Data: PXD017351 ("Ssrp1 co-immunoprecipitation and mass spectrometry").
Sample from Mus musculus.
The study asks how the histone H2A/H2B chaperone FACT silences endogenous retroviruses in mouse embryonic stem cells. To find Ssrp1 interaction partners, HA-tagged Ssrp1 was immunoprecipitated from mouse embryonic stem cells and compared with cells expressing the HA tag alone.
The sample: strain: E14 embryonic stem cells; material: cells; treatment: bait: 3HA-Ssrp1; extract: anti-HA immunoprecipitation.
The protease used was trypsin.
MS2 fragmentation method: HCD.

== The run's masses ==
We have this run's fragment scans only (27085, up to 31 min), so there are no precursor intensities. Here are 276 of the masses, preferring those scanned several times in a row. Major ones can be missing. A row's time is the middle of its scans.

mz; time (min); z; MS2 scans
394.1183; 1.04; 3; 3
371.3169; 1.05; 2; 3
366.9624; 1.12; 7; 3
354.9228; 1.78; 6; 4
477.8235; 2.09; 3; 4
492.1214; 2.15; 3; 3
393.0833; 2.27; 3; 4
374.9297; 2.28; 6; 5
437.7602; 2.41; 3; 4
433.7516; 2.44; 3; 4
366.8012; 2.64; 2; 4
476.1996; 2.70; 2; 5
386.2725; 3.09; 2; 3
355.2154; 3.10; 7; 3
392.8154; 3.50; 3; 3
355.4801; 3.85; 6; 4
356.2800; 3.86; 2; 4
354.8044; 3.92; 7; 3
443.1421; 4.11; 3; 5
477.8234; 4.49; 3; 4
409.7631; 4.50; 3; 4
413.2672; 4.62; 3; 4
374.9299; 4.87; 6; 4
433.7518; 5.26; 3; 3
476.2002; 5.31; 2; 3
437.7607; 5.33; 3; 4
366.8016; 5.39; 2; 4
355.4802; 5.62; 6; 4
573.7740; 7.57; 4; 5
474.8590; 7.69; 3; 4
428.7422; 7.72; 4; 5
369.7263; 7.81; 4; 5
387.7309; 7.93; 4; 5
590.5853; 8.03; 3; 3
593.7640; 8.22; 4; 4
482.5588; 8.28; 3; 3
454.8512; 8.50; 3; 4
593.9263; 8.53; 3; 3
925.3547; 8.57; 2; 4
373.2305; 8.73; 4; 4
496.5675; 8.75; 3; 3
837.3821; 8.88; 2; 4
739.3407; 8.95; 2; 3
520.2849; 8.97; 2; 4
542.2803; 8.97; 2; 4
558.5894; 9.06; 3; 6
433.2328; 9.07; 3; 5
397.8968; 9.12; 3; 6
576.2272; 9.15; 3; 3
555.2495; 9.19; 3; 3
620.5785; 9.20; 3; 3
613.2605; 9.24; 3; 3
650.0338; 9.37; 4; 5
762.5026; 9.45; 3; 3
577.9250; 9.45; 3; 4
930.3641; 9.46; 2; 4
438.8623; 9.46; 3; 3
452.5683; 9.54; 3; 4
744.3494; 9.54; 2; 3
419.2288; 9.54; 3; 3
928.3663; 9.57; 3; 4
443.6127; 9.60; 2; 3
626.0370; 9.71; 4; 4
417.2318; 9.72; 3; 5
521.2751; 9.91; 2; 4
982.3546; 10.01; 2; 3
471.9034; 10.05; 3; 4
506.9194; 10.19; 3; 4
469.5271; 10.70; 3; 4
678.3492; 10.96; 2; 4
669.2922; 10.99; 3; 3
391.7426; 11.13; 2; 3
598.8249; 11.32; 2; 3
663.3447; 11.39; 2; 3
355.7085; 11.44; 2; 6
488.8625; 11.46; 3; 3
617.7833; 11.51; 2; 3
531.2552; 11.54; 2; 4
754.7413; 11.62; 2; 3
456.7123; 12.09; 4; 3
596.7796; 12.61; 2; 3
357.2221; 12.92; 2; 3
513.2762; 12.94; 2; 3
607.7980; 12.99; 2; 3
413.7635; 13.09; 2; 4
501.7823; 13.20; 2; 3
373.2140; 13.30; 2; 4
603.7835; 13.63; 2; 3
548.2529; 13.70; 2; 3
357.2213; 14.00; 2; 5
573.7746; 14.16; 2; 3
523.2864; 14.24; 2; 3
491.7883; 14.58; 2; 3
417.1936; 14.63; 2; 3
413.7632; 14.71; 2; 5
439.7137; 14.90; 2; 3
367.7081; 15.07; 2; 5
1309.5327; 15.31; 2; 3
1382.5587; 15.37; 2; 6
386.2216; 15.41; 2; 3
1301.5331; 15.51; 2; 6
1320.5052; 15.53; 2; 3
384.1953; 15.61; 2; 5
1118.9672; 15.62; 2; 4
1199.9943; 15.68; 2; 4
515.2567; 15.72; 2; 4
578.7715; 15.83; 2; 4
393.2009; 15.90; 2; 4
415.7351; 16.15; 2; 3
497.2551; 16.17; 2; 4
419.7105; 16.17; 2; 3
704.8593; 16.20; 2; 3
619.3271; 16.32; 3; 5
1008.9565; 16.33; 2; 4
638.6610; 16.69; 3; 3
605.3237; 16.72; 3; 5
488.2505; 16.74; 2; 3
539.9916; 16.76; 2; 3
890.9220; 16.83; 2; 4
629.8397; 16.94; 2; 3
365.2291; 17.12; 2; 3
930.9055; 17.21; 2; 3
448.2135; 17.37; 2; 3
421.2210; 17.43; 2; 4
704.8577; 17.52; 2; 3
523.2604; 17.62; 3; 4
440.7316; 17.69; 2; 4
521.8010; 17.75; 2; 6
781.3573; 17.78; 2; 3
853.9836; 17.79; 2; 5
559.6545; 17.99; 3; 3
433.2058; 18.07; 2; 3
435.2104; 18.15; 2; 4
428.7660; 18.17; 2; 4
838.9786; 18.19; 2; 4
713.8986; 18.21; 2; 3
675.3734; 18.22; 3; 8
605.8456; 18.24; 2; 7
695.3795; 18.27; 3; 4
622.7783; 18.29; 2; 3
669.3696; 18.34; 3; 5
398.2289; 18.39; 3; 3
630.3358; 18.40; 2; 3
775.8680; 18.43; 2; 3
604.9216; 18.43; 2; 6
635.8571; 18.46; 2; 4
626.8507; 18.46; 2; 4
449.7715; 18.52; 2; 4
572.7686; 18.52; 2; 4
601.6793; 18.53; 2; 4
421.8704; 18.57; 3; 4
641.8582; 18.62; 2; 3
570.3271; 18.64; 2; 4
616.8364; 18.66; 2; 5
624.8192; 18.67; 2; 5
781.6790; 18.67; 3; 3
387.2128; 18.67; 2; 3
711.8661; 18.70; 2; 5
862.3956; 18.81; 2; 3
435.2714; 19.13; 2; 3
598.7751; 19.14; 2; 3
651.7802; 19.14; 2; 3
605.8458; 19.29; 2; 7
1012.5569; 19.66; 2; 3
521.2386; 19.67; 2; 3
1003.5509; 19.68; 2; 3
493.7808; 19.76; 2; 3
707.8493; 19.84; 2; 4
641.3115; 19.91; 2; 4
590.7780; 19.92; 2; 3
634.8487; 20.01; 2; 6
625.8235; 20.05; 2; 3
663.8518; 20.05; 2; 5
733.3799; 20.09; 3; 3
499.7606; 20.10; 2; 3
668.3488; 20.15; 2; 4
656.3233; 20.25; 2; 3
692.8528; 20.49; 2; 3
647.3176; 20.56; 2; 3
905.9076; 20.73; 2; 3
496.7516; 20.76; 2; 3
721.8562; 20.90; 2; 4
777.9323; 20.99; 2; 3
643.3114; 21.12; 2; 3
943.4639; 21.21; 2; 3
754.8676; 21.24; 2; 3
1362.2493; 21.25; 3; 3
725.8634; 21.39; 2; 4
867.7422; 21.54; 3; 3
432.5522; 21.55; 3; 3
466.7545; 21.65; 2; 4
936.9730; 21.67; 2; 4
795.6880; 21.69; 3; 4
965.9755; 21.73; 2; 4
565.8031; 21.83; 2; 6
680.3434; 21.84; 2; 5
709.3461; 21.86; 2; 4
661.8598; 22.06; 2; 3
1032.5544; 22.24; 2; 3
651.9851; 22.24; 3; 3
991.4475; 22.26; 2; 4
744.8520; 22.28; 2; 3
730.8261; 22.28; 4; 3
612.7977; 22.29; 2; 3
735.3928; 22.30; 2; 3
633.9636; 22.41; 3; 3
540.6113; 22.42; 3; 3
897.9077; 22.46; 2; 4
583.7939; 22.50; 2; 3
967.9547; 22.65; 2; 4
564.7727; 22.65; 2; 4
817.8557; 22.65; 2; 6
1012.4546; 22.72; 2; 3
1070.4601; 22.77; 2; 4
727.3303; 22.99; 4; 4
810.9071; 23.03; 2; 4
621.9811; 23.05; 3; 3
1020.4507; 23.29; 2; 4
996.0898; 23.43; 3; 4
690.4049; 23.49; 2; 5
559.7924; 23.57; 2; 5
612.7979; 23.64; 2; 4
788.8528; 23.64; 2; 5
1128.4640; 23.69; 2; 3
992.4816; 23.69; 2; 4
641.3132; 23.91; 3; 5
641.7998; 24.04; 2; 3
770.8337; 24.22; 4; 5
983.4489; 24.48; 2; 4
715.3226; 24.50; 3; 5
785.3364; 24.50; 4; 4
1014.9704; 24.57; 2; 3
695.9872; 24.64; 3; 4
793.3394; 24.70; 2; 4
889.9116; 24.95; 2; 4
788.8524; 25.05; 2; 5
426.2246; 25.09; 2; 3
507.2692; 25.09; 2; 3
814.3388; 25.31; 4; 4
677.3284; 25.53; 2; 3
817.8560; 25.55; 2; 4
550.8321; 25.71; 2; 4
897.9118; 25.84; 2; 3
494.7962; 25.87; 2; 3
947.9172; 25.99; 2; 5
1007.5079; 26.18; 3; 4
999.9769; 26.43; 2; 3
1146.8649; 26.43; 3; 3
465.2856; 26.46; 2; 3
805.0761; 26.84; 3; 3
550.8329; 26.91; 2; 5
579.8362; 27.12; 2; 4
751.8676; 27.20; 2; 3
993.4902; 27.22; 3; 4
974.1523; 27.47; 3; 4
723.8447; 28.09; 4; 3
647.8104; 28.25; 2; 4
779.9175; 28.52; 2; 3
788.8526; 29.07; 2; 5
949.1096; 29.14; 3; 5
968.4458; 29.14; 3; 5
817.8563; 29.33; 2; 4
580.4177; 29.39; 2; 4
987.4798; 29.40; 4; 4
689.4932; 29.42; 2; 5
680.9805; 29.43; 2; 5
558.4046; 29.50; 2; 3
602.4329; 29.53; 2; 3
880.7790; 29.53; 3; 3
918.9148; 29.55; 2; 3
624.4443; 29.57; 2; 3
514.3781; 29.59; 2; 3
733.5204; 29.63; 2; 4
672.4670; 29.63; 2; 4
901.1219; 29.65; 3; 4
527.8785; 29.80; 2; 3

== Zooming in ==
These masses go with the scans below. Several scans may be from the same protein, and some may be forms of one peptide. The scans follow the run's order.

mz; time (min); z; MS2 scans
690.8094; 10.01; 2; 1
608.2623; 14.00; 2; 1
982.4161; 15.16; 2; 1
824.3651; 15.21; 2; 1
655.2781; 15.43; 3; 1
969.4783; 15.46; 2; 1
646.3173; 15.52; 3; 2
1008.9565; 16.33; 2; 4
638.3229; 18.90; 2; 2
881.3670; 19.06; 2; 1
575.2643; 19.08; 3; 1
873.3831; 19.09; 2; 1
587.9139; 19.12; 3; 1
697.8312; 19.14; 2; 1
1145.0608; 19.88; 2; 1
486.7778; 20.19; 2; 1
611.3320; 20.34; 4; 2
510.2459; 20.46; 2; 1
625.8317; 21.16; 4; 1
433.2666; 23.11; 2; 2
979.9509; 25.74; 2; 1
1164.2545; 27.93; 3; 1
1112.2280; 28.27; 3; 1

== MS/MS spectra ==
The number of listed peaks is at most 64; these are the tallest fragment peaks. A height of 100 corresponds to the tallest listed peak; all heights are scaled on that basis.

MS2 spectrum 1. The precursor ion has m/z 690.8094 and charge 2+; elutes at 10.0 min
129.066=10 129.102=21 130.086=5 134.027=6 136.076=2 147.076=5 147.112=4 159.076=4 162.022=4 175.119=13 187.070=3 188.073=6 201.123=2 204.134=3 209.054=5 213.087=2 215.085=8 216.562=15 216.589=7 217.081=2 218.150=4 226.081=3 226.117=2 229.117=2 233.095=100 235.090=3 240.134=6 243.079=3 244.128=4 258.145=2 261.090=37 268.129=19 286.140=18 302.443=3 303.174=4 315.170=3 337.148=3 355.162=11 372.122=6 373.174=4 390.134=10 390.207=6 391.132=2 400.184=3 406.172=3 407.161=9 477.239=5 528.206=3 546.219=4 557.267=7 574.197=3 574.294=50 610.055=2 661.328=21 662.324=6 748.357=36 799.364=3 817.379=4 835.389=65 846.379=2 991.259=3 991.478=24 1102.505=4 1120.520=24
Matched peaks: {"a2": 233.095, "y8": 835.389, "y5": 574.294, "b2": 261.090, "y7": 748.357, "y9": 991.478, "y10": 1120.520, "y6": 661.328, "EK[+27.9949]-H2O internal": 268.129, "EK[+27.9949] internal": 286.140, "y1": 175.119, "EK[+27.9949]S-H2O internal": 355.162, "b3": 390.134, "y5-NH3": 557.267, "a1": 134.027, "b3-H2O": 372.122, "y3": 390.207, "y4": 477.239, "EK[+27.9949]S internal": 373.174, "y10-H2O": 1102.505, "y8-H2O": 817.379, "b4": 546.219, "K[+27.9949]S internal": 244.128, "y2": 303.174, "b2-H2O": 243.079, "b4-H2O": 528.206, "PSSQ internal": 400.184, "EK[+27.9949]-CO internal": 258.145, "VE internal": 229.117, "K[+27.9949]S-H2O internal": 226.117, "VE-CO internal": 201.123}
Assignment: C[+58.0055]VEK[+27.9949]SSSPSSQR (toss-up, 40%) or other (toss-up, 60%)
Source protein: Lamina-associated polypeptide 2, isoforms alpha/zeta (Tmpo, Q61033), if the peptide is right

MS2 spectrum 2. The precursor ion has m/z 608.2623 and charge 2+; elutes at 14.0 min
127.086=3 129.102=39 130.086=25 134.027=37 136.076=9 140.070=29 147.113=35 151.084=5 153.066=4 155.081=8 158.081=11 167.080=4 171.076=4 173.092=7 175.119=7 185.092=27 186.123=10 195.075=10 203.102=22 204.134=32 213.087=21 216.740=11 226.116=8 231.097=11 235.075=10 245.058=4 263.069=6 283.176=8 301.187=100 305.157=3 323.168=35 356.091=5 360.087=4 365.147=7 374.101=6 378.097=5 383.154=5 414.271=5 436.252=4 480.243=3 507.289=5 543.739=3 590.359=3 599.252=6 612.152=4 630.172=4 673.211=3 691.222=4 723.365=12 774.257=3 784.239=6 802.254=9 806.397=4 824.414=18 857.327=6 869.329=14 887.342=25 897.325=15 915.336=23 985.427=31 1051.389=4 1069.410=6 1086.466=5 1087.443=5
Matched peaks: {"y3": 301.187, "y1-H2O": 129.102, "y1": 147.113, "y2": 204.134, "y9": 985.427, "a8": 887.342, "y1-NH3": 130.086, "b8": 915.336, "a2": 203.102, "b2-H2O": 213.087, "y8": 824.414, "b8-H2O": 897.325, "y7": 723.365, "b2": 231.097, "TC[+58.0055]-CO internal": 235.075, "y2-H2O": 186.123, "b7": 802.254, "y3-H2O": 283.176, "PG internal": 155.081, "TA internal": 173.092, "TC[+58.0055] internal": 263.069, "b3-H2O": 374.101, "p-H2O^2": 599.252, "b10": 1069.410, "b7-H2O": 784.239, "y10": 1086.466, "y4": 414.271, "b5": 630.172, "b5-H2O": 612.152, "TC[+58.0055]-H2O internal": 245.058, "y8-H2O": 806.397, "a7": 774.257, "y10^2": 543.739, "PG-CO internal": 127.086}
Assignment: ETC(cm)TDTALPGK + a sodium ion in place of a proton (+21.982 Da) (site open) (toss-up, 40%) or other (toss-up, 60%)
Source protein: Lamina-associated polypeptide 2, isoforms alpha/zeta (Tmpo, Q61033), if the peptide is right

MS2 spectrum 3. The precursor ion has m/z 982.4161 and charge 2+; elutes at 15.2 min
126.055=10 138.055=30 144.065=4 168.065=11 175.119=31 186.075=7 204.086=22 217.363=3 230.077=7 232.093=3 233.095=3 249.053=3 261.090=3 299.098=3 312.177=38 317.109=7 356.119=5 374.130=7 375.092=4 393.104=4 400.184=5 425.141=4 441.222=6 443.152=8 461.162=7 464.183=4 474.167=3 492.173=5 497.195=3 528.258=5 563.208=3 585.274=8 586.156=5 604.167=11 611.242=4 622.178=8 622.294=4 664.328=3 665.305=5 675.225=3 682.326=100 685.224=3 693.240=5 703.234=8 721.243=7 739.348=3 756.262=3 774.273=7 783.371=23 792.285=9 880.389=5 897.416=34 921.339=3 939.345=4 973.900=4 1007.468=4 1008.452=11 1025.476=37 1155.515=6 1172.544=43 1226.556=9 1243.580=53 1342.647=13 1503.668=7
Matched peaks: {"y6": 682.326, "y11": 1243.580, "y10": 1172.544, "y2": 312.177, "y9": 1025.476, "y8": 897.416, "y1": 175.119, "y7": 783.371, "y12": 1342.647, "y9-NH3": 1008.452, "b7-H2O": 604.167, "y11-NH3": 1226.556, "b9": 792.285, "b7": 622.178, "y5": 585.274, "b6-H2O": 443.152, "b8-H2O": 703.234, "b6": 461.162, "b9-H2O": 774.273, "b5": 374.130, "b8": 721.243, "b3": 230.077, "b4": 317.109, "y13": 1503.668, "y10-NH3": 1155.515, "y3": 441.222, "y6-NH3": 665.305, "b5-H2O": 356.119, "y8-NH3": 880.389, "SGSC[+58.0055] internal": 393.104, "y9-H2O": 1007.468, "b10": 939.345, "y11^2": 622.294, "p-NH3^2": 973.900, "C[+58.0055]V internal": 261.090, "SC[+58.0055] internal": 249.053, "b10-H2O": 921.339, "b4-H2O": 299.098, "C[+58.0055]V-CO internal": 233.095, "SGS internal": 232.093}
Assignment: GGDSGSC[+58.0055]VAFQNTPGSEHR (very likely, 90%)
Source protein: Lamina-associated polypeptide 2, isoforms alpha/zeta (Tmpo, Q61033)

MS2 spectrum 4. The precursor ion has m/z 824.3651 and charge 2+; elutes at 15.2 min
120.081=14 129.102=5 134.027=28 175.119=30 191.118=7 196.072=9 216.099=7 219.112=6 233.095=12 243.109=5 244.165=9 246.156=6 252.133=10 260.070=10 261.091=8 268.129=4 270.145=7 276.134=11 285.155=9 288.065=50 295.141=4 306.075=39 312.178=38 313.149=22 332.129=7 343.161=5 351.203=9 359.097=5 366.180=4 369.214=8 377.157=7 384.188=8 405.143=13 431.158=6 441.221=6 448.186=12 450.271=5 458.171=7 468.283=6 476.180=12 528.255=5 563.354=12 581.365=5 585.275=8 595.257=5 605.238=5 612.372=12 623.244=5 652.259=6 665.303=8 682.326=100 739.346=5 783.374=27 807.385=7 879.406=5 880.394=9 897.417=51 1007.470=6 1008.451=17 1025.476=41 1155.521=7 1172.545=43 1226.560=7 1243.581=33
Against scan 3, the neutral mass is about 316.10 Da lighter. Shared peaks include that scan's y3, y5, y6, y7, y8, y9, y10 and y11. Moved by the same mass: that scan's b7 to 306.075 (b3 here), b8 to 405.143 (b4 here), b9 to 476.180 (b5 here), b10 to 623.244 (b6 here).
Matched peaks: {"y6": 682.326, "y8": 897.417, "b3-H2O": 288.065, "y10": 1172.545, "y9": 1025.476, "b3": 306.075, "y2": 312.178, "y11": 1243.581, "y1": 175.119, "y7": 783.374, "NTP internal": 313.149, "y9-NH3": 1008.451, "Imm-F": 120.081, "b4": 405.143, "b5": 476.180, "a5": 448.186, "C[+58.0055]V-CO internal": 233.095, "FQ internal": 276.134, "y8-NH3": 880.394, "y5": 585.275, "y6-NH3": 665.303, "C[+58.0055]V internal": 261.091, "C[+58.0055]VA internal": 332.129, "AF-CO internal": 191.118, "b5-H2O": 458.171, "y11-NH3": 1226.560, "y10-NH3": 1155.521, "NT internal": 216.099, "y9-H2O": 1007.470, "AF internal": 219.112, "y3": 441.221, "a6": 595.257, "b6-H2O": 605.238, "y8-H2O": 879.406, "QN internal": 243.109, "b6": 623.244, "TPGS internal": 343.161, "y4": 528.255, "NTP-H2O internal": 295.141}
Assignment: GSC[+58.0055]VAFQNTPGSEHR (very likely, 90%)
Source protein: Lamina-associated polypeptide 2, isoforms alpha/zeta (Tmpo, Q61033)

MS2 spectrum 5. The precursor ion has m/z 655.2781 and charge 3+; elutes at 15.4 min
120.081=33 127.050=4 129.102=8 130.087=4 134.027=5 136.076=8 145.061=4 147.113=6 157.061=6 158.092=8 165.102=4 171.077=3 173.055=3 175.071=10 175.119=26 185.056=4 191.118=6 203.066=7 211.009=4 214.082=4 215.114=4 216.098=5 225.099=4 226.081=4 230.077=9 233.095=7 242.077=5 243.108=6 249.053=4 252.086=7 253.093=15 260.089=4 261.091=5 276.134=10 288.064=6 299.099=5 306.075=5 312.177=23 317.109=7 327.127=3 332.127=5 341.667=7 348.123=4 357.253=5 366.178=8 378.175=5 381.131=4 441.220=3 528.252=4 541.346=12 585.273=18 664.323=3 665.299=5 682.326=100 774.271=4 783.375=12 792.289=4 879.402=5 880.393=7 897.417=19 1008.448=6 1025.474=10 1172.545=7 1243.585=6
The same neutral mass as scan 3, in a different charge state and at about the same time. The peaks in common include scan 3's y3, y5, y6, y7, y8, y9, y10 and y11.
Matched peaks: {"y6": 682.326, "Imm-F": 120.081, "y1": 175.119, "y2": 312.177, "y8": 897.417, "y5": 585.273, "y7": 783.375, "y9": 1025.474, "DS-CO internal": 175.071, "FQ internal": 276.134, "b3": 230.077, "y1-NH3": 158.092, "y8-NH3": 880.393, "y6^2": 341.667, "C[+58.0055]V-CO internal": 233.095, "y10": 1172.545, "b4": 317.109, "DS internal": 203.066, "y11": 1243.585, "GSC[+58.0055]-H2O internal": 288.064, "QN internal": 243.108, "y9-NH3": 1008.448, "GDS-H2O internal": 242.077, "y8-H2O": 879.402, "GSC[+58.0055] internal": 306.075, "C[+58.0055]VA internal": 332.127, "y6-NH3": 665.299, "C[+58.0055]V internal": 261.091, "NT internal": 216.098, "b4-H2O": 299.099, "b9-H2O": 774.271, "GDS internal": 260.089, "y4": 528.252, "QN-CO internal": 215.114, "SG internal": 145.061, "b9": 792.289, "SC[+58.0055]V internal": 348.123, "DS-H2O internal": 185.056, "SG-H2O internal": 127.050, "SC[+58.0055] internal": 249.053, "GD internal": 173.055, "y3": 441.220}
Assignment: GGDSGSC[+58.0055]VAFQNTPGSEHR (very likely, 90%)
Source protein: Lamina-associated polypeptide 2, isoforms alpha/zeta (Tmpo, Q61033)

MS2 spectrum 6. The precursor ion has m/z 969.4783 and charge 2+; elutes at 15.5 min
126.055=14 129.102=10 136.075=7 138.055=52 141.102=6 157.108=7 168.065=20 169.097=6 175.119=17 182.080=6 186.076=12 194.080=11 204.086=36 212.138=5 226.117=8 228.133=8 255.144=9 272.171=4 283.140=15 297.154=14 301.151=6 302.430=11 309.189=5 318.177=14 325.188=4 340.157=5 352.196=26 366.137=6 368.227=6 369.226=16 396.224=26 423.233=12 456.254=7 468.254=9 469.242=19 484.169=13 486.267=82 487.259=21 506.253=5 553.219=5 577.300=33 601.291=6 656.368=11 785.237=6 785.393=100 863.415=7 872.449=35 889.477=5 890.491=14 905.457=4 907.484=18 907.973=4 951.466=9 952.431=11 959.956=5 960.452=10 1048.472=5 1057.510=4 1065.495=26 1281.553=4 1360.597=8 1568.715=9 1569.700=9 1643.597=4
Matched peaks: {"y8": 872.449, "y3-NH3": 352.196, "b9": 1065.495, "y1": 175.119, "y3": 369.226, "y6": 656.368, "p-NH3^2": 960.452, "b4-NH3": 468.254, "b14": 1568.715, "y2-NH3": 255.144, "y4": 456.254, "Imm-Y": 136.075, "y1-H2O": 157.108, "p-H2O^2": 959.956, "b9-NH3": 1048.472, "b11": 1281.553, "y2": 272.171}
Assignment: RLSQSSYQDSESLSPPR as its M+1 isotope (very likely, 90%)
Source protein: Lamina-associated polypeptide 2, isoforms alpha/zeta (Tmpo, Q61033)

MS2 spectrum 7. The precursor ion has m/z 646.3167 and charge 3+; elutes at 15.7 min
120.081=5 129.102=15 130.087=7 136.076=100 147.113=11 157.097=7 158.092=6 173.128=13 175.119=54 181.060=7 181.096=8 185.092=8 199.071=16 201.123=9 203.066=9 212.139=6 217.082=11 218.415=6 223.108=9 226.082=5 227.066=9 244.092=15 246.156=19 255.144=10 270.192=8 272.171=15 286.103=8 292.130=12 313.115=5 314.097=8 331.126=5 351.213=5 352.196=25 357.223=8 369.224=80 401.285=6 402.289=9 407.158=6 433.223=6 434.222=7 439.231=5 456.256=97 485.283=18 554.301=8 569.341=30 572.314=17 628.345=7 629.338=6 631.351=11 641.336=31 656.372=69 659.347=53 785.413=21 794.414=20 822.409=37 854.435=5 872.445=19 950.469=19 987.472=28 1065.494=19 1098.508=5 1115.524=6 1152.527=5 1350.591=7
Matched peaks: {"Imm-Y": 136.076, "y4": 456.256, "y3": 369.224, "y6": 656.372, "y1": 175.119, "b6": 659.347, "b7": 822.409, "b6-H2O": 641.336, "y5": 569.341, "y9": 987.472, "y3-NH3": 352.196, "y7": 785.413, "a7": 794.414, "y8": 872.445, "b9": 1065.494, "b8": 950.469, "b4": 485.283, "b5": 572.314, "SE-H2O internal": 199.071, "y2": 272.171, "QD internal": 244.092, "LS-CO internal": 173.128, "YQ internal": 292.130, "a6": 631.351, "SE internal": 217.082, "y2-NH3": 255.144, "LS internal": 201.123, "DS internal": 203.066, "SP internal": 185.092, "b3": 357.223, "b2": 270.192, "b5-H2O": 554.301, "SP-CO internal": 157.097, "b12-H2O": 1350.591, "y10": 1115.524, "YQD internal": 407.158, "y1-NH3": 158.092, "QDS-H2O internal": 313.115, "y10-NH3": 1098.508, "QDS internal": 331.126, "y4-NH3": 439.231, "y3-H2O": 351.213, "b10": 1152.527, "y8-H2O": 854.435}
Assignment: RLSQSSYQDSESLSPPR (near certain, 99%)
Source protein: Lamina-associated polypeptide 2, isoforms alpha/zeta (Tmpo, Q61033)

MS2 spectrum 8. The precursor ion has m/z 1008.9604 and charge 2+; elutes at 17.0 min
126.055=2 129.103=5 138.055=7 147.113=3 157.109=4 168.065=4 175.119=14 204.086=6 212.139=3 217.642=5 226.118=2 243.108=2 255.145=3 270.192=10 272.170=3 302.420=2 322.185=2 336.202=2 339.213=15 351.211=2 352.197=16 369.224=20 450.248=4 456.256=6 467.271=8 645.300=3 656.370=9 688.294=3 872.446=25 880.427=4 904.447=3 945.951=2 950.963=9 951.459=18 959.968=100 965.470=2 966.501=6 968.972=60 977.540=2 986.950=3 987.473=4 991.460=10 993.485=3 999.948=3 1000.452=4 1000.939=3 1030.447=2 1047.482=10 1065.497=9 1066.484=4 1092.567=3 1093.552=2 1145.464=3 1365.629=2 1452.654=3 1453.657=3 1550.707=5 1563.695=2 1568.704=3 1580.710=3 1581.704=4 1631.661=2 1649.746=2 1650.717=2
Against scan 7, the neutral mass is about 79.98 Da heavier. Shared peaks include that scan's b2, y1, y2, y3, y4, y6, y8 and y9. Moved by the same mass: that scan's b8 to 1030.447, b9 to 1145.464.
Matched peaks: {"p-H3PO4^2": 959.968, "y8": 872.446, "y3": 369.224, "y3-NH3": 352.197, "b3-H3PO4": 339.213, "y1": 175.119, "b9-H3PO4": 1047.482, "b2": 270.192, "y6": 656.370, "b4-H3PO4": 467.271, "y4": 456.256, "b14-H3PO4": 1550.707, "y9": 987.473, "y14 M+1": 1581.704, "y1-H2O": 157.109, "p-NH3^2": 1000.452, "y14": 1580.710, "y13 M+1": 1453.657, "b9": 1145.464, "y13": 1452.654, "y2": 272.170, "p-H2O^2": 999.948, "y2-NH3": 255.145, "y12": 1365.629, "y14-NH3": 1563.695, "b8": 1030.447, "y15-H3PO4": 1649.746, "y3-H2O": 351.211, "b14-NH3": 1631.661}
Assignment: RLS(ph)QSSYQDSESLSPPR (near certain, 99%)
Source protein: Lamina-associated polypeptide 2, isoforms alpha/zeta (Tmpo, Q61033)

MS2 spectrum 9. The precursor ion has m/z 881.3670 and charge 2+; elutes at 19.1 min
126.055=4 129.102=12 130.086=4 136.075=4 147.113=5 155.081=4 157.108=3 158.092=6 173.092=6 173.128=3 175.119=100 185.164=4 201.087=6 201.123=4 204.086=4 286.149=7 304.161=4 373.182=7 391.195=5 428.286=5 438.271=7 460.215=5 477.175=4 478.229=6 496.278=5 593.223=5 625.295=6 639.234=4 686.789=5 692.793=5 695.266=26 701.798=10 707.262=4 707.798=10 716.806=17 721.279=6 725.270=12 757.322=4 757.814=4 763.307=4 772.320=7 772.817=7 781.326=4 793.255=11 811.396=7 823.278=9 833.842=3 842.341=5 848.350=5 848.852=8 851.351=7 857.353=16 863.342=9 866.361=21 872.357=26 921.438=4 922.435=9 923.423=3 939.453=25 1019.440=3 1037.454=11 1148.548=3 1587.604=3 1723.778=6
Matched peaks: {"y1": 175.119, "p-H2O^2": 872.357, "y8": 939.453, "y9-NH3": 1037.454, "b8": 823.278, "y2-H2O": 286.149, "y7": 811.396, "y14-NH3^2": 772.817, "y14-H2O^2": 772.320, "y3-H2O": 373.182, "y1-NH3": 158.092, "y4": 478.229, "b2": 201.087, "y5": 625.295, "a2": 173.092, "y4-H2O": 460.215, "y3": 391.195, "PG internal": 155.081, "y14^2": 781.326, "y2": 304.161, "y8-H2O": 921.438, "b15": 1587.604, "y1-H2O": 157.108}
Assignment: AEEPGVSDQSVFSSER plus a calcium ion in place of two protons (+37.947 Da), site not determined (very likely, 90%)
Source protein: Lamina-associated polypeptide 2, isoforms alpha/zeta (Tmpo, Q61033)

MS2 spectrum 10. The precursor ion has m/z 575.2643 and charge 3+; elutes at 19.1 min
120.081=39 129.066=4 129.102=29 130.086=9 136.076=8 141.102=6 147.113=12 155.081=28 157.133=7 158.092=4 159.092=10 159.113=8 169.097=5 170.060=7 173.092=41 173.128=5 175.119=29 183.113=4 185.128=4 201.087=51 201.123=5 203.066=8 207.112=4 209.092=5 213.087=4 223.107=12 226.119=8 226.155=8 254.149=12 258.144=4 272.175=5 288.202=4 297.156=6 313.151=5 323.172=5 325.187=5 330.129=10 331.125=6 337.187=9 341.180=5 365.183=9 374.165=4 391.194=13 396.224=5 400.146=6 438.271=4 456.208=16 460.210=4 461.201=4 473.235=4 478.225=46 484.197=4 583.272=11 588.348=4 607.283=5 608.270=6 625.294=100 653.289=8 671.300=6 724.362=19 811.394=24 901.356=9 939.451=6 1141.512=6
Relative to scan 9, this peptide measures about 37.95 Da lighter. The peaks in common include scan 9's b2, y1, y3, y4, y5, y7 and y8.
Matched peaks: {"y5": 625.294, "b2": 201.087, "y4": 478.225, "a2": 173.092, "Imm-F": 120.081, "y1": 175.119, "PG internal": 155.081, "y7": 811.394, "y6": 724.362, "PGVSD internal": 456.208, "y3": 391.194, "PGV internal": 254.149, "b6": 583.272, "b3": 330.129, "SD internal": 203.066, "y10": 1141.512, "SDQ internal": 331.125, "y8": 939.451, "y5-NH3": 608.270, "y5-H2O": 607.283, "PGVS internal": 341.180, "y5^2": 313.151, "y1-NH3": 158.092, "y4-H2O": 460.210, "y4-NH3": 461.201, "y3-NH3": 374.165}
Assignment: AEEPGVSDQSVFSSER (near certain, 99%)
Source protein: Lamina-associated polypeptide 2, isoforms alpha/zeta (Tmpo, Q61033)

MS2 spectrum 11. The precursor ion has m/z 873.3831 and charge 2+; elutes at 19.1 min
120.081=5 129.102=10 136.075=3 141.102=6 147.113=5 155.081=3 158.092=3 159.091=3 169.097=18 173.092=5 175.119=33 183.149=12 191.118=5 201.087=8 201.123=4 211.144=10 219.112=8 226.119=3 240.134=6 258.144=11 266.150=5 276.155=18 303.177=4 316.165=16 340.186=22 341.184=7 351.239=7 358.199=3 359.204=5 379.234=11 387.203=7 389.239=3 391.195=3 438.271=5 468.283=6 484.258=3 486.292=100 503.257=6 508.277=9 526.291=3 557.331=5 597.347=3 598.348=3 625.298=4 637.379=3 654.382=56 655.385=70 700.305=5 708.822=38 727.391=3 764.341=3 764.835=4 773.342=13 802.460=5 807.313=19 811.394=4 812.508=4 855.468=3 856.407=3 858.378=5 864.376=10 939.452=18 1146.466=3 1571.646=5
Matched peaks: {"y1": 175.119, "b8": 807.313, "y8": 939.452, "y14^2": 773.342, "p-H2O^2": 864.376, "b2": 201.087, "b15": 1571.646, "a2": 173.092, "Imm-F": 120.081, "y7": 811.394, "y5": 625.298, "y14-NH3^2": 764.835, "y14-H2O^2": 764.341, "y1-NH3": 158.092, "y3": 391.195}
Assignment: AEEPGVSDQSVFSSER + a sodium ion in place of a proton (+21.982 Da) (site open) (toss-up, 40%) or other (toss-up, 60%)
Source protein: Lamina-associated polypeptide 2, isoforms alpha/zeta (Tmpo, Q61033), if the peptide is right

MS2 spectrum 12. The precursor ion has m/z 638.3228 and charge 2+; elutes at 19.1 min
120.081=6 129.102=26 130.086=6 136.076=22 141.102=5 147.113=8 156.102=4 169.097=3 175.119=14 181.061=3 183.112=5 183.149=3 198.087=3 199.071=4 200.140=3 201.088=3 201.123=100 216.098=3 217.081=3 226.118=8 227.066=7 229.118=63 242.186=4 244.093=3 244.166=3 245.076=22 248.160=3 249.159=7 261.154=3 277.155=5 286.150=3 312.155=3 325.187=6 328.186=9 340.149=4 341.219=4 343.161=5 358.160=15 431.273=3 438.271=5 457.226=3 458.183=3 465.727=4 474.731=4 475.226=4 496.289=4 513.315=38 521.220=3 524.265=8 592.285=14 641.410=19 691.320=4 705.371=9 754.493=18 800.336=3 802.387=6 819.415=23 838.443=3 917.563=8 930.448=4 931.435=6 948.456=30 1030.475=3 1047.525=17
Matched peaks: {"a2": 201.123, "b2": 229.118, "y8": 948.456, "y1-H2O": 129.102, "y7": 819.415, "y9": 1047.525, "y5": 592.285, "y6": 705.371, "b3": 328.186, "y9^2": 524.265, "y1": 147.113, "y8-NH3": 931.435, "y1-NH3": 130.086, "y7-NH3": 802.387, "VEN internal": 343.161, "y8-H2O": 930.448, "y8-H2O^2": 465.727, "y8^2": 474.731, "EN-CO internal": 216.098, "y3": 261.154, "EN internal": 244.093, "y4": 431.273, "b4": 457.226}
Assignment: DIVENIC[+58.0055]R[+14.0157]GGK (toss-up, 40%) or other (toss-up, 60%)
Source protein: Lamina-associated polypeptide 2, isoforms alpha/zeta (Tmpo, Q61033), if the peptide is right

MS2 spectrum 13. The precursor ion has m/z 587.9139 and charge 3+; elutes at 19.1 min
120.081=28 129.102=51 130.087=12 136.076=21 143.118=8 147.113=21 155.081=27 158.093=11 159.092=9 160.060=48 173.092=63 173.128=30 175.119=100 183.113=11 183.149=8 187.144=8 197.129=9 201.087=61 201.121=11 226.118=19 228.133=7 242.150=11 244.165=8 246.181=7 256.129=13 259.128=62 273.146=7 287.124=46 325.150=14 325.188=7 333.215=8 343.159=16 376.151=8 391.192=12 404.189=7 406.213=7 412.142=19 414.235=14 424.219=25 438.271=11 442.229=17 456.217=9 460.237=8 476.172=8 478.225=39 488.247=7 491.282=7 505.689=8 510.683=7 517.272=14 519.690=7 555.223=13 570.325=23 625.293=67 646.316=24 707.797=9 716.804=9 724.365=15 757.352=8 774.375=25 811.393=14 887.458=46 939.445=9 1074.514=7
Same neutral mass as scan 9, at another charge and at about the same time. A modification may sit on another residue here, which would move the fragments between the two sites. The peaks in common include scan 9's b2, y1, y3, y4, y5, y7 and y8.
Matched peaks: {"y1": 175.119, "y5": 625.293, "a2": 173.092, "b2": 201.087, "y4": 478.225, "Imm-F": 120.081, "y6": 724.365, "y7": 811.393, "y3": 391.192, "y1-NH3": 158.093, "y13^2": 716.804, "y8": 939.445, "y13-H2O^2": 707.797}
Assignment: AEEPGVSDQSVFSSER plus a calcium ion in place of two protons (+37.947 Da), site not determined (very likely, 90%)
Source protein: Lamina-associated polypeptide 2, isoforms alpha/zeta (Tmpo, Q61033)

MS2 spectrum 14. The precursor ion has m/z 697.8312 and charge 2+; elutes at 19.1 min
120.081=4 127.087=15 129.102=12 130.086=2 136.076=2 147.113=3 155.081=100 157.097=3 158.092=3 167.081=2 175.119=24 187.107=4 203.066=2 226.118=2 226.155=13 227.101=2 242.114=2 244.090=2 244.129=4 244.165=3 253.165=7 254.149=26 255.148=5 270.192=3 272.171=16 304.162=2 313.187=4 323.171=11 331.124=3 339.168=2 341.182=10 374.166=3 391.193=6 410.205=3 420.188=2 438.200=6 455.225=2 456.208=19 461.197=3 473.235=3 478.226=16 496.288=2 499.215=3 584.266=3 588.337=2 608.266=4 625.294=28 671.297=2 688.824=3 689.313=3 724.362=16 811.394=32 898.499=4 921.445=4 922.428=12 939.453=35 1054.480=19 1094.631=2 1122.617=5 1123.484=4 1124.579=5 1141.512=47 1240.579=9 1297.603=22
Against scan 10, the neutral mass is about 329.12 Da lighter. Shared peaks include that scan's y1, y3, y4, y5, y6, y7, y8 and y10. Moved by the same mass: that scan's b6 to 254.149 (b3 here).
Matched peaks: {"b2": 155.081, "y10": 1141.512, "y8": 939.453, "y7": 811.394, "y5": 625.294, "b3": 254.149, "y1": 175.119, "y12": 1297.603, "b5": 456.208, "y9": 1054.480, "y4": 478.226, "y6": 724.362, "a2": 127.087, "a3": 226.155, "GV-CO internal": 129.102, "y8-NH3": 922.428, "b4-H2O": 323.171, "b4": 341.182, "y11": 1240.579, "b5-H2O": 438.200, "y3": 391.193, "y8-H2O": 921.445, "Imm-F": 120.081, "VS internal": 187.107, "GVS internal": 244.129, "a4": 313.187, "y5-NH3": 608.266, "SDQ internal": 331.124, "p-H2O^2": 688.824, "GV internal": 157.097, "y1-NH3": 158.092, "b6": 584.266, "p-NH3^2": 689.313, "y4-NH3": 461.197, "y3-NH3": 374.166, "y2": 304.162, "b7": 671.297, "GVS-H2O internal": 226.118, "SD internal": 203.066}
Assignment: PGVSDQSVFSSER (near certain, 99%)
Source protein: Lamina-associated polypeptide 2, isoforms alpha/zeta (Tmpo, Q61033)

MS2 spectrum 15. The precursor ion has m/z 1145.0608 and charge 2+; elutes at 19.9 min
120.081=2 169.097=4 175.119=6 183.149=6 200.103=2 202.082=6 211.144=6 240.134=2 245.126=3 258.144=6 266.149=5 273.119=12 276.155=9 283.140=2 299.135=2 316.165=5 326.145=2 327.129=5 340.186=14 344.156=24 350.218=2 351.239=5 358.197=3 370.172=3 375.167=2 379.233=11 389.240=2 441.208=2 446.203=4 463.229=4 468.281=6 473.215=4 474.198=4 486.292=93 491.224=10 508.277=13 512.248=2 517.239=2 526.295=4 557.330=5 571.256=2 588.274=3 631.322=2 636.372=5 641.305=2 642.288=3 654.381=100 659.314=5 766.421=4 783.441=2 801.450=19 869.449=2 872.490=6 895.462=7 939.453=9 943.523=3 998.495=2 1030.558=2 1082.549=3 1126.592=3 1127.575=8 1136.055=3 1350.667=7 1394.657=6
Relative to scan 10, this peptide measures about 565.34 Da heavier. The peaks in common include that scan's y1 and y8. Shifted by that mass: scan 10's b2 to 766.421 (b7 here), b3 to 895.462 (b8 here).
Matched peaks: {"y8": 939.453, "b8": 895.462, "b13": 1350.667, "y13": 1394.657, "y1": 175.119, "b7": 766.421, "p-H2O^2": 1136.055, "b2": 200.103, "Imm-F": 120.081, "y10^2": 571.256}
Assignment: AQPLRAEEPGVSDQSVFSSER (very likely, 90%)
Source protein: Lamina-associated polypeptide 2, isoforms alpha/zeta (Tmpo, Q61033)

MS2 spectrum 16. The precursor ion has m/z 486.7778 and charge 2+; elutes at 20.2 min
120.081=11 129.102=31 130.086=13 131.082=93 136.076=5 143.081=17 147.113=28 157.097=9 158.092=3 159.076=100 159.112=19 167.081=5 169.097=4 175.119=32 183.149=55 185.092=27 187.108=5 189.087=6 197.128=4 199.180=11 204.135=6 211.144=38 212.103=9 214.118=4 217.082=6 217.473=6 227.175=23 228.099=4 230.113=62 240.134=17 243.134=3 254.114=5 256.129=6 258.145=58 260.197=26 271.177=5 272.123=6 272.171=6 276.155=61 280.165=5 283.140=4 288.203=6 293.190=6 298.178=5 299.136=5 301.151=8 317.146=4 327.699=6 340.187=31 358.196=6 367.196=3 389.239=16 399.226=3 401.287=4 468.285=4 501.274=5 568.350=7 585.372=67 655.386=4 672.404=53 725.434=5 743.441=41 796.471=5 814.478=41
Matched peaks: {"b2": 159.076, "a2": 131.082, "y5": 585.372, "b3": 230.113, "y6": 672.404, "y7": 743.441, "y8": 814.478, "y1": 175.119, "SP internal": 185.092, "LI internal": 227.175, "AA internal": 143.081, "LI-CO internal": 199.180, "SP-CO internal": 157.097, "b3-H2O": 212.103, "b4": 301.151, "y5-NH3": 568.350, "y6-H2O^2": 327.699, "y5^2": 293.190, "SPS internal": 272.123, "y2": 288.203, "ASP internal": 256.129, "SP-H2O internal": 167.081, "PSL internal": 298.178, "SPS-H2O internal": 254.114, "y7-H2O": 725.434, "y8-H2O": 796.471, "y2-NH3": 271.177, "PSL-H2O internal": 280.165, "y3": 401.287, "AAA internal": 214.118, "b4-H2O": 283.140, "y8-NH3^2": 399.226, "y1-NH3": 158.092}
Assignment: SAAASPSLIR (near certain, 99%)
Source protein: Lamina-associated polypeptide 2, isoforms alpha/zeta (Tmpo, Q61033)

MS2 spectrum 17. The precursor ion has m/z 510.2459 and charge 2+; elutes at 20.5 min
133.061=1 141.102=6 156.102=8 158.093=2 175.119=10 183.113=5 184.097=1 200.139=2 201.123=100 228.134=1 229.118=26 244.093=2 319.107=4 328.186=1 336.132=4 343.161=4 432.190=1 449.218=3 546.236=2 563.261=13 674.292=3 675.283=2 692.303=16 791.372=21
Matched peaks: {"a2": 201.123, "b2": 229.118, "y6": 791.372, "y5": 692.303, "y4": 563.261, "y1": 175.119, "y2-NH3": 319.107, "VEN internal": 343.161, "y2": 336.132, "y5-H2O": 674.292, "y3": 449.218, "EN internal": 244.093, "y4-NH3": 546.236, "y5-NH3": 675.283, "NI-CO internal": 200.139, "y1-NH3": 158.093, "NI internal": 228.134, "b3": 328.186, "y3-NH3": 432.190}
Assignment: DIVENIC[+58.0055]R (very likely, 90%)
Source protein: Lamina-associated polypeptide 2, isoforms alpha/zeta (Tmpo, Q61033)

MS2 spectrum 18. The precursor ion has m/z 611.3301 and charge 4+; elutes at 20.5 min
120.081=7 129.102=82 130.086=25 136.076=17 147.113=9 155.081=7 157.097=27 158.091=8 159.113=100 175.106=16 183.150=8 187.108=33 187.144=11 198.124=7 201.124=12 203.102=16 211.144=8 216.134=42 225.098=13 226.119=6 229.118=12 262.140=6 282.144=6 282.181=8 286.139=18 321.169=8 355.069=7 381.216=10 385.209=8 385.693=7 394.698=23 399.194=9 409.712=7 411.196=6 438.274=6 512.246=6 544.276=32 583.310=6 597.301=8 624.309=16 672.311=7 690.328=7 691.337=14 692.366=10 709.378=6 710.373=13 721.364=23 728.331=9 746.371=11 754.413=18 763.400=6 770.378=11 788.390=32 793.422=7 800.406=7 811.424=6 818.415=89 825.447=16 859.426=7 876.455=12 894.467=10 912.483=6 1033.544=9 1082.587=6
Matched peaks: {"a2": 159.113, "y7": 818.415, "y1-H2O": 129.102, "SK internal": 216.134, "b2": 187.108, "GV internal": 157.097, "y1-NH3": 130.086, "y6": 721.364, "GVE internal": 286.139, "TT internal": 203.102, "y5": 624.309, "SH internal": 225.098, "VE internal": 229.118, "SL internal": 201.124, "b7-H2O": 692.366, "b9-H2O": 894.467, "y9": 1033.544, "y1": 147.113, "y3": 399.194, "GVEV internal": 385.209, "b6": 597.301, "PPPQHD internal": 672.311, "PQ-CO internal": 198.124, "y7^2": 409.712, "y7-H2O": 800.406, "b8-H2O": 793.422, "b11": 1082.587, "y2": 262.140, "PQ internal": 226.119, "VSHS internal": 411.196, "b8": 811.424, "y13^2": 709.378, "b9": 912.483}
Assignment: SVVSHSLTTLGVEVSKPPPQHDK (near certain, 99%)
Source protein: Lamina-associated polypeptide 2, isoforms alpha/zeta (Tmpo, Q61033)

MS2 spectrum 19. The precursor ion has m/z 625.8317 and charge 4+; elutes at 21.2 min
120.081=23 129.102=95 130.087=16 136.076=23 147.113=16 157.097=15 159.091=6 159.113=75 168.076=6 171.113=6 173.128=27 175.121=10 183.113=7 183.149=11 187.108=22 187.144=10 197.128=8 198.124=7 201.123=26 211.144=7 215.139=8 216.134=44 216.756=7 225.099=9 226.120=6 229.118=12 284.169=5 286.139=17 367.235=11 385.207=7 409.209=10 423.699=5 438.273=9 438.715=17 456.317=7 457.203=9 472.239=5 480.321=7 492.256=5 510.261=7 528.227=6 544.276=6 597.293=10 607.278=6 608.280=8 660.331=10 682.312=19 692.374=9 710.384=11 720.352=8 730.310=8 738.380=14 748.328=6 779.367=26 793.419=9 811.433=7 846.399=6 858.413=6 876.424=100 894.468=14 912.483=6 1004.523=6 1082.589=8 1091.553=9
Matched peaks: no ion series assigned
Assignment: not identified

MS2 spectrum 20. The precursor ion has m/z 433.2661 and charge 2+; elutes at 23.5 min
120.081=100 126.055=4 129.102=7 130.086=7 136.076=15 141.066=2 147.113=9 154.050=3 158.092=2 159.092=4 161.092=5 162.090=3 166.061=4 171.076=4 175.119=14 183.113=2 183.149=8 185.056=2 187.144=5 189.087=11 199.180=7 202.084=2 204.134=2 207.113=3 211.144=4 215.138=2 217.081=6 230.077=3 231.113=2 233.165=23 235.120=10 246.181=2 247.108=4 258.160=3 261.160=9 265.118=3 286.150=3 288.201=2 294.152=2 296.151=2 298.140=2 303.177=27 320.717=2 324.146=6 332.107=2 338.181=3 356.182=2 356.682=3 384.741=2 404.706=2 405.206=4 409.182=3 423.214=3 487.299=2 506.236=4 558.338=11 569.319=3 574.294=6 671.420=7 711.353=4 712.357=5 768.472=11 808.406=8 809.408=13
Matched peaks: {"y1": 175.119, "y7": 768.472, "y5": 558.338, "y6": 671.420, "y1-NH3": 158.092, "y4": 487.299, "y7^2": 384.741, "y2": 288.201}
Assignment: PPLAQAIR (very likely, 90%)
Source protein: Lamina-associated polypeptide 2, isoforms alpha/zeta (Tmpo, Q61033)

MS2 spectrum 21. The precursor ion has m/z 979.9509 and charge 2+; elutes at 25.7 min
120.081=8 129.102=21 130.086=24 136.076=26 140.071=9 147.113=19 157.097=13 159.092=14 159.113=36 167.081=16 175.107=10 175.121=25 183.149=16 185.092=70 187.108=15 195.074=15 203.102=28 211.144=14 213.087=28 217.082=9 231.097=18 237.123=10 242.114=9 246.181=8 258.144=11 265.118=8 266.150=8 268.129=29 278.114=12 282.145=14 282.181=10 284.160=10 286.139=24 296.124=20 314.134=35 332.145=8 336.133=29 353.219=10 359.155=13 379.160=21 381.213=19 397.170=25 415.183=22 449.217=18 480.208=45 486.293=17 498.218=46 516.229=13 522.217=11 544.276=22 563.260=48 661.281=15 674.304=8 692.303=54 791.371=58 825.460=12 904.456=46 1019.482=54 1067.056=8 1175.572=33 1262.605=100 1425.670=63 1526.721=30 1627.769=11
Matched peaks: {"y10": 1262.605, "y11": 1425.670, "y6": 791.371, "y8": 1019.482, "y5": 692.303, "y4": 563.260, "y7": 904.456, "b3-H2O": 314.134, "y9": 1175.572, "y12": 1526.721, "y2": 336.133, "b2-H2O": 213.087, "a2": 203.102, "Imm-Y": 136.076, "y1": 175.121, "b4-H2O": 415.183, "b2": 231.097, "y3": 449.217, "SK[+27.9949]D internal": 359.155, "b5-H2O": 516.229, "YSK[+27.9949]D internal": 522.217, "y13": 1627.769, "TY-CO internal": 237.123, "TY internal": 265.118, "b3": 332.145}
Assignment: ETTTTYSK[+27.9949]DIVENIC[+58.0055]R (toss-up, 40%) or other (toss-up, 60%)
Source protein: Lamina-associated polypeptide 2, isoforms alpha/zeta (Tmpo, Q61033), if the peptide is right

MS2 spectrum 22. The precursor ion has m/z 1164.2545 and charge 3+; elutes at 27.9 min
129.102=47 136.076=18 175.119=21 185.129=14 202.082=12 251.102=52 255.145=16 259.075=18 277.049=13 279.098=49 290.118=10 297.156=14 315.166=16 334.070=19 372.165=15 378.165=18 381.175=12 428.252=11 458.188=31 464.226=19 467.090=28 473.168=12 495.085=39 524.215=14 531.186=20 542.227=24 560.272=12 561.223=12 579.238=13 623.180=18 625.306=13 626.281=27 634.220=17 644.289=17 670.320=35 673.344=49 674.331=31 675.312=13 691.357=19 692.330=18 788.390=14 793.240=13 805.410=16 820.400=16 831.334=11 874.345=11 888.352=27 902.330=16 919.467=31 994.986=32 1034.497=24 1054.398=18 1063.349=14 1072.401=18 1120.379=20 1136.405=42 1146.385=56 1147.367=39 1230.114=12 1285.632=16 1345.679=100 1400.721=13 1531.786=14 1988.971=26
Matched peaks: {"y11": 1345.679, "a2": 251.102, "y11^2": 673.344, "b2": 279.098, "y18^2": 994.986, "y5-NH3": 674.331, "y7": 919.467, "DVEN internal": 458.188, "y18": 1988.971, "y8": 1034.497, "y1": 175.119, "y5": 691.357, "y3": 464.226, "b3": 378.165, "b6": 692.330, "Imm-Y": 136.076, "NSL internal": 315.166, "b13-NH3": 1285.632, "b7": 805.410, "y6": 820.400, "b7-NH3": 788.390, "y13": 1531.786, "NSL-H2O internal": 297.156, "b5": 579.238, "NS internal": 202.082, "y24^2": 1230.114, "NSLL internal": 428.252, "C[+58.0055]K internal": 290.118}
Assignment: DYVNSLLVQGGVGSLPGTSDSVPTLDVENIC[+58.0055]KR (very likely, 90%)
Source protein: Lamina-associated polypeptide 2, isoforms alpha/zeta (Tmpo, Q61033)

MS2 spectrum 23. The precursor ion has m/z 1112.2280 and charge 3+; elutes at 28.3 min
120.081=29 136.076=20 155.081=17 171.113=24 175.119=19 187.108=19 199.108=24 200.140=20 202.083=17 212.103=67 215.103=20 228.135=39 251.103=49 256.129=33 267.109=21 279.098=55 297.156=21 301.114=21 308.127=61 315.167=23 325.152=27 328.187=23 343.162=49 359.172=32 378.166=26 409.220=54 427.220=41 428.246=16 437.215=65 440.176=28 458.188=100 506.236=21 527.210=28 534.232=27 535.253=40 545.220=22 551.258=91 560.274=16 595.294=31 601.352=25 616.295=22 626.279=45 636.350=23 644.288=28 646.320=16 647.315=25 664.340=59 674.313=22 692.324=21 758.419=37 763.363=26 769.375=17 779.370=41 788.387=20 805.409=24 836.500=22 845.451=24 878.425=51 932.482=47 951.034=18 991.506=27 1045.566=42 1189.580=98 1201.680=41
Relative to scan 22, this peptide measures about 156.08 Da lighter. Shared peaks include scan 22's b2, b3, b6 and b7. Moved by the same mass, divided by the ion's charge: that scan's y11 to 1189.580 (y10 here), y11^2 to 595.294 (y10^2 here).
Matched peaks: {"DVEN internal": 458.188, "y10": 1189.580, "y2": 308.127, "b2": 279.098, "VEN internal": 343.162, "a2": 251.103, "PTLD internal": 427.220, "y4": 535.253, "PGT internal": 256.129, "y10^2": 595.294, "VEN-H2O internal": 325.152, "y6": 763.363, "b3": 378.166, "b7": 805.409, "LDV internal": 328.187, "NSL internal": 315.167, "PGTSDS internal": 545.220, "b6-H2O": 674.313, "NSL-H2O internal": 297.156, "b6": 692.324, "b7-NH3": 788.387, "Imm-Y": 136.076}
Assignment: DYVNSLLVQGGVGSLPGTSDSVPTLDVENIC[+58.0055]K (very likely, 90%)
Source protein: Lamina-associated polypeptide 2, isoforms alpha/zeta (Tmpo, Q61033)

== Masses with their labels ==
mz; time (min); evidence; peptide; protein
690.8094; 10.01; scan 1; C[+58.0055]VEK[+27.9949]SSSPSSQR (only a guess); Tmpo, if the peptide is right
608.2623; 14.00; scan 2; ETC(cm)TDTALPGK and a sodium ion in place of a proton (+21.982 Da), position not fixed by the fragments (only a guess); Tmpo, if the peptide is right
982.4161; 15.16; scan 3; GGDSGSC[+58.0055]VAFQNTPGSEHR; Tmpo
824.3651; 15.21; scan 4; GSC[+58.0055]VAFQNTPGSEHR; Tmpo
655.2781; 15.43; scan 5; GGDSGSC[+58.0055]VAFQNTPGSEHR; Tmpo
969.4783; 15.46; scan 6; RLSQSSYQDSESLSPPR as its M+1 isotope; Tmpo
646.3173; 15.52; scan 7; RLSQSSYQDSESLSPPR; Tmpo
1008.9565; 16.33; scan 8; RLS(ph)QSSYQDSESLSPPR; Tmpo
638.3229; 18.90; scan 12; DIVENIC[+58.0055]R[+14.0157]GGK (only a guess); Tmpo, if the peptide is right
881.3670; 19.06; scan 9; AEEPGVSDQSVFSSER, carrying a calcium ion in place of two protons (+37.947 Da) at an undetermined site; Tmpo
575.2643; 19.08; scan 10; AEEPGVSDQSVFSSER; Tmpo
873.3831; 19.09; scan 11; AEEPGVSDQSVFSSER with a sodium ion in place of a proton (+21.982 Da) (unlocalised) (only a guess); Tmpo, if the peptide is right
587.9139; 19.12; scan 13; AEEPGVSDQSVFSSER, carrying a calcium ion in place of two protons (+37.947 Da) at an undetermined site; Tmpo
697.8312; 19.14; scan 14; PGVSDQSVFSSER; Tmpo
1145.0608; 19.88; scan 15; AQPLRAEEPGVSDQSVFSSER; Tmpo
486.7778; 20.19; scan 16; SAAASPSLIR; Tmpo
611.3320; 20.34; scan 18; SVVSHSLTTLGVEVSKPPPQHDK; Tmpo
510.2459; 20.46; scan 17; DIVENIC[+58.0055]R; Tmpo
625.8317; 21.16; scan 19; unknown; -
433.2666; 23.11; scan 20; PPLAQAIR; Tmpo
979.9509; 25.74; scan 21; ETTTTYSK[+27.9949]DIVENIC[+58.0055]R (only a guess); Tmpo, if the peptide is right
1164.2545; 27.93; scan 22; DYVNSLLVQGGVGSLPGTSDSVPTLDVENIC[+58.0055]KR; Tmpo
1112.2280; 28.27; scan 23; DYVNSLLVQGGVGSLPGTSDSVPTLDVENIC[+58.0055]K; Tmpo

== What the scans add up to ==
- Scans 3, 4, 5, 6, 7, 8, 9, 10, 13, 14, 15, 16, 17, 18, 20, 22 and 23: 12 peptides of Lamina-associated polypeptide 2, isoforms alpha/zeta (Tmpo, Q61033). These scans cover residues 304-313, 322-329, 335-355, 369-425, 437-455 and 461-483 of its 693 residues. Scans 1, 2, 11, 12 and 21 may belong here too.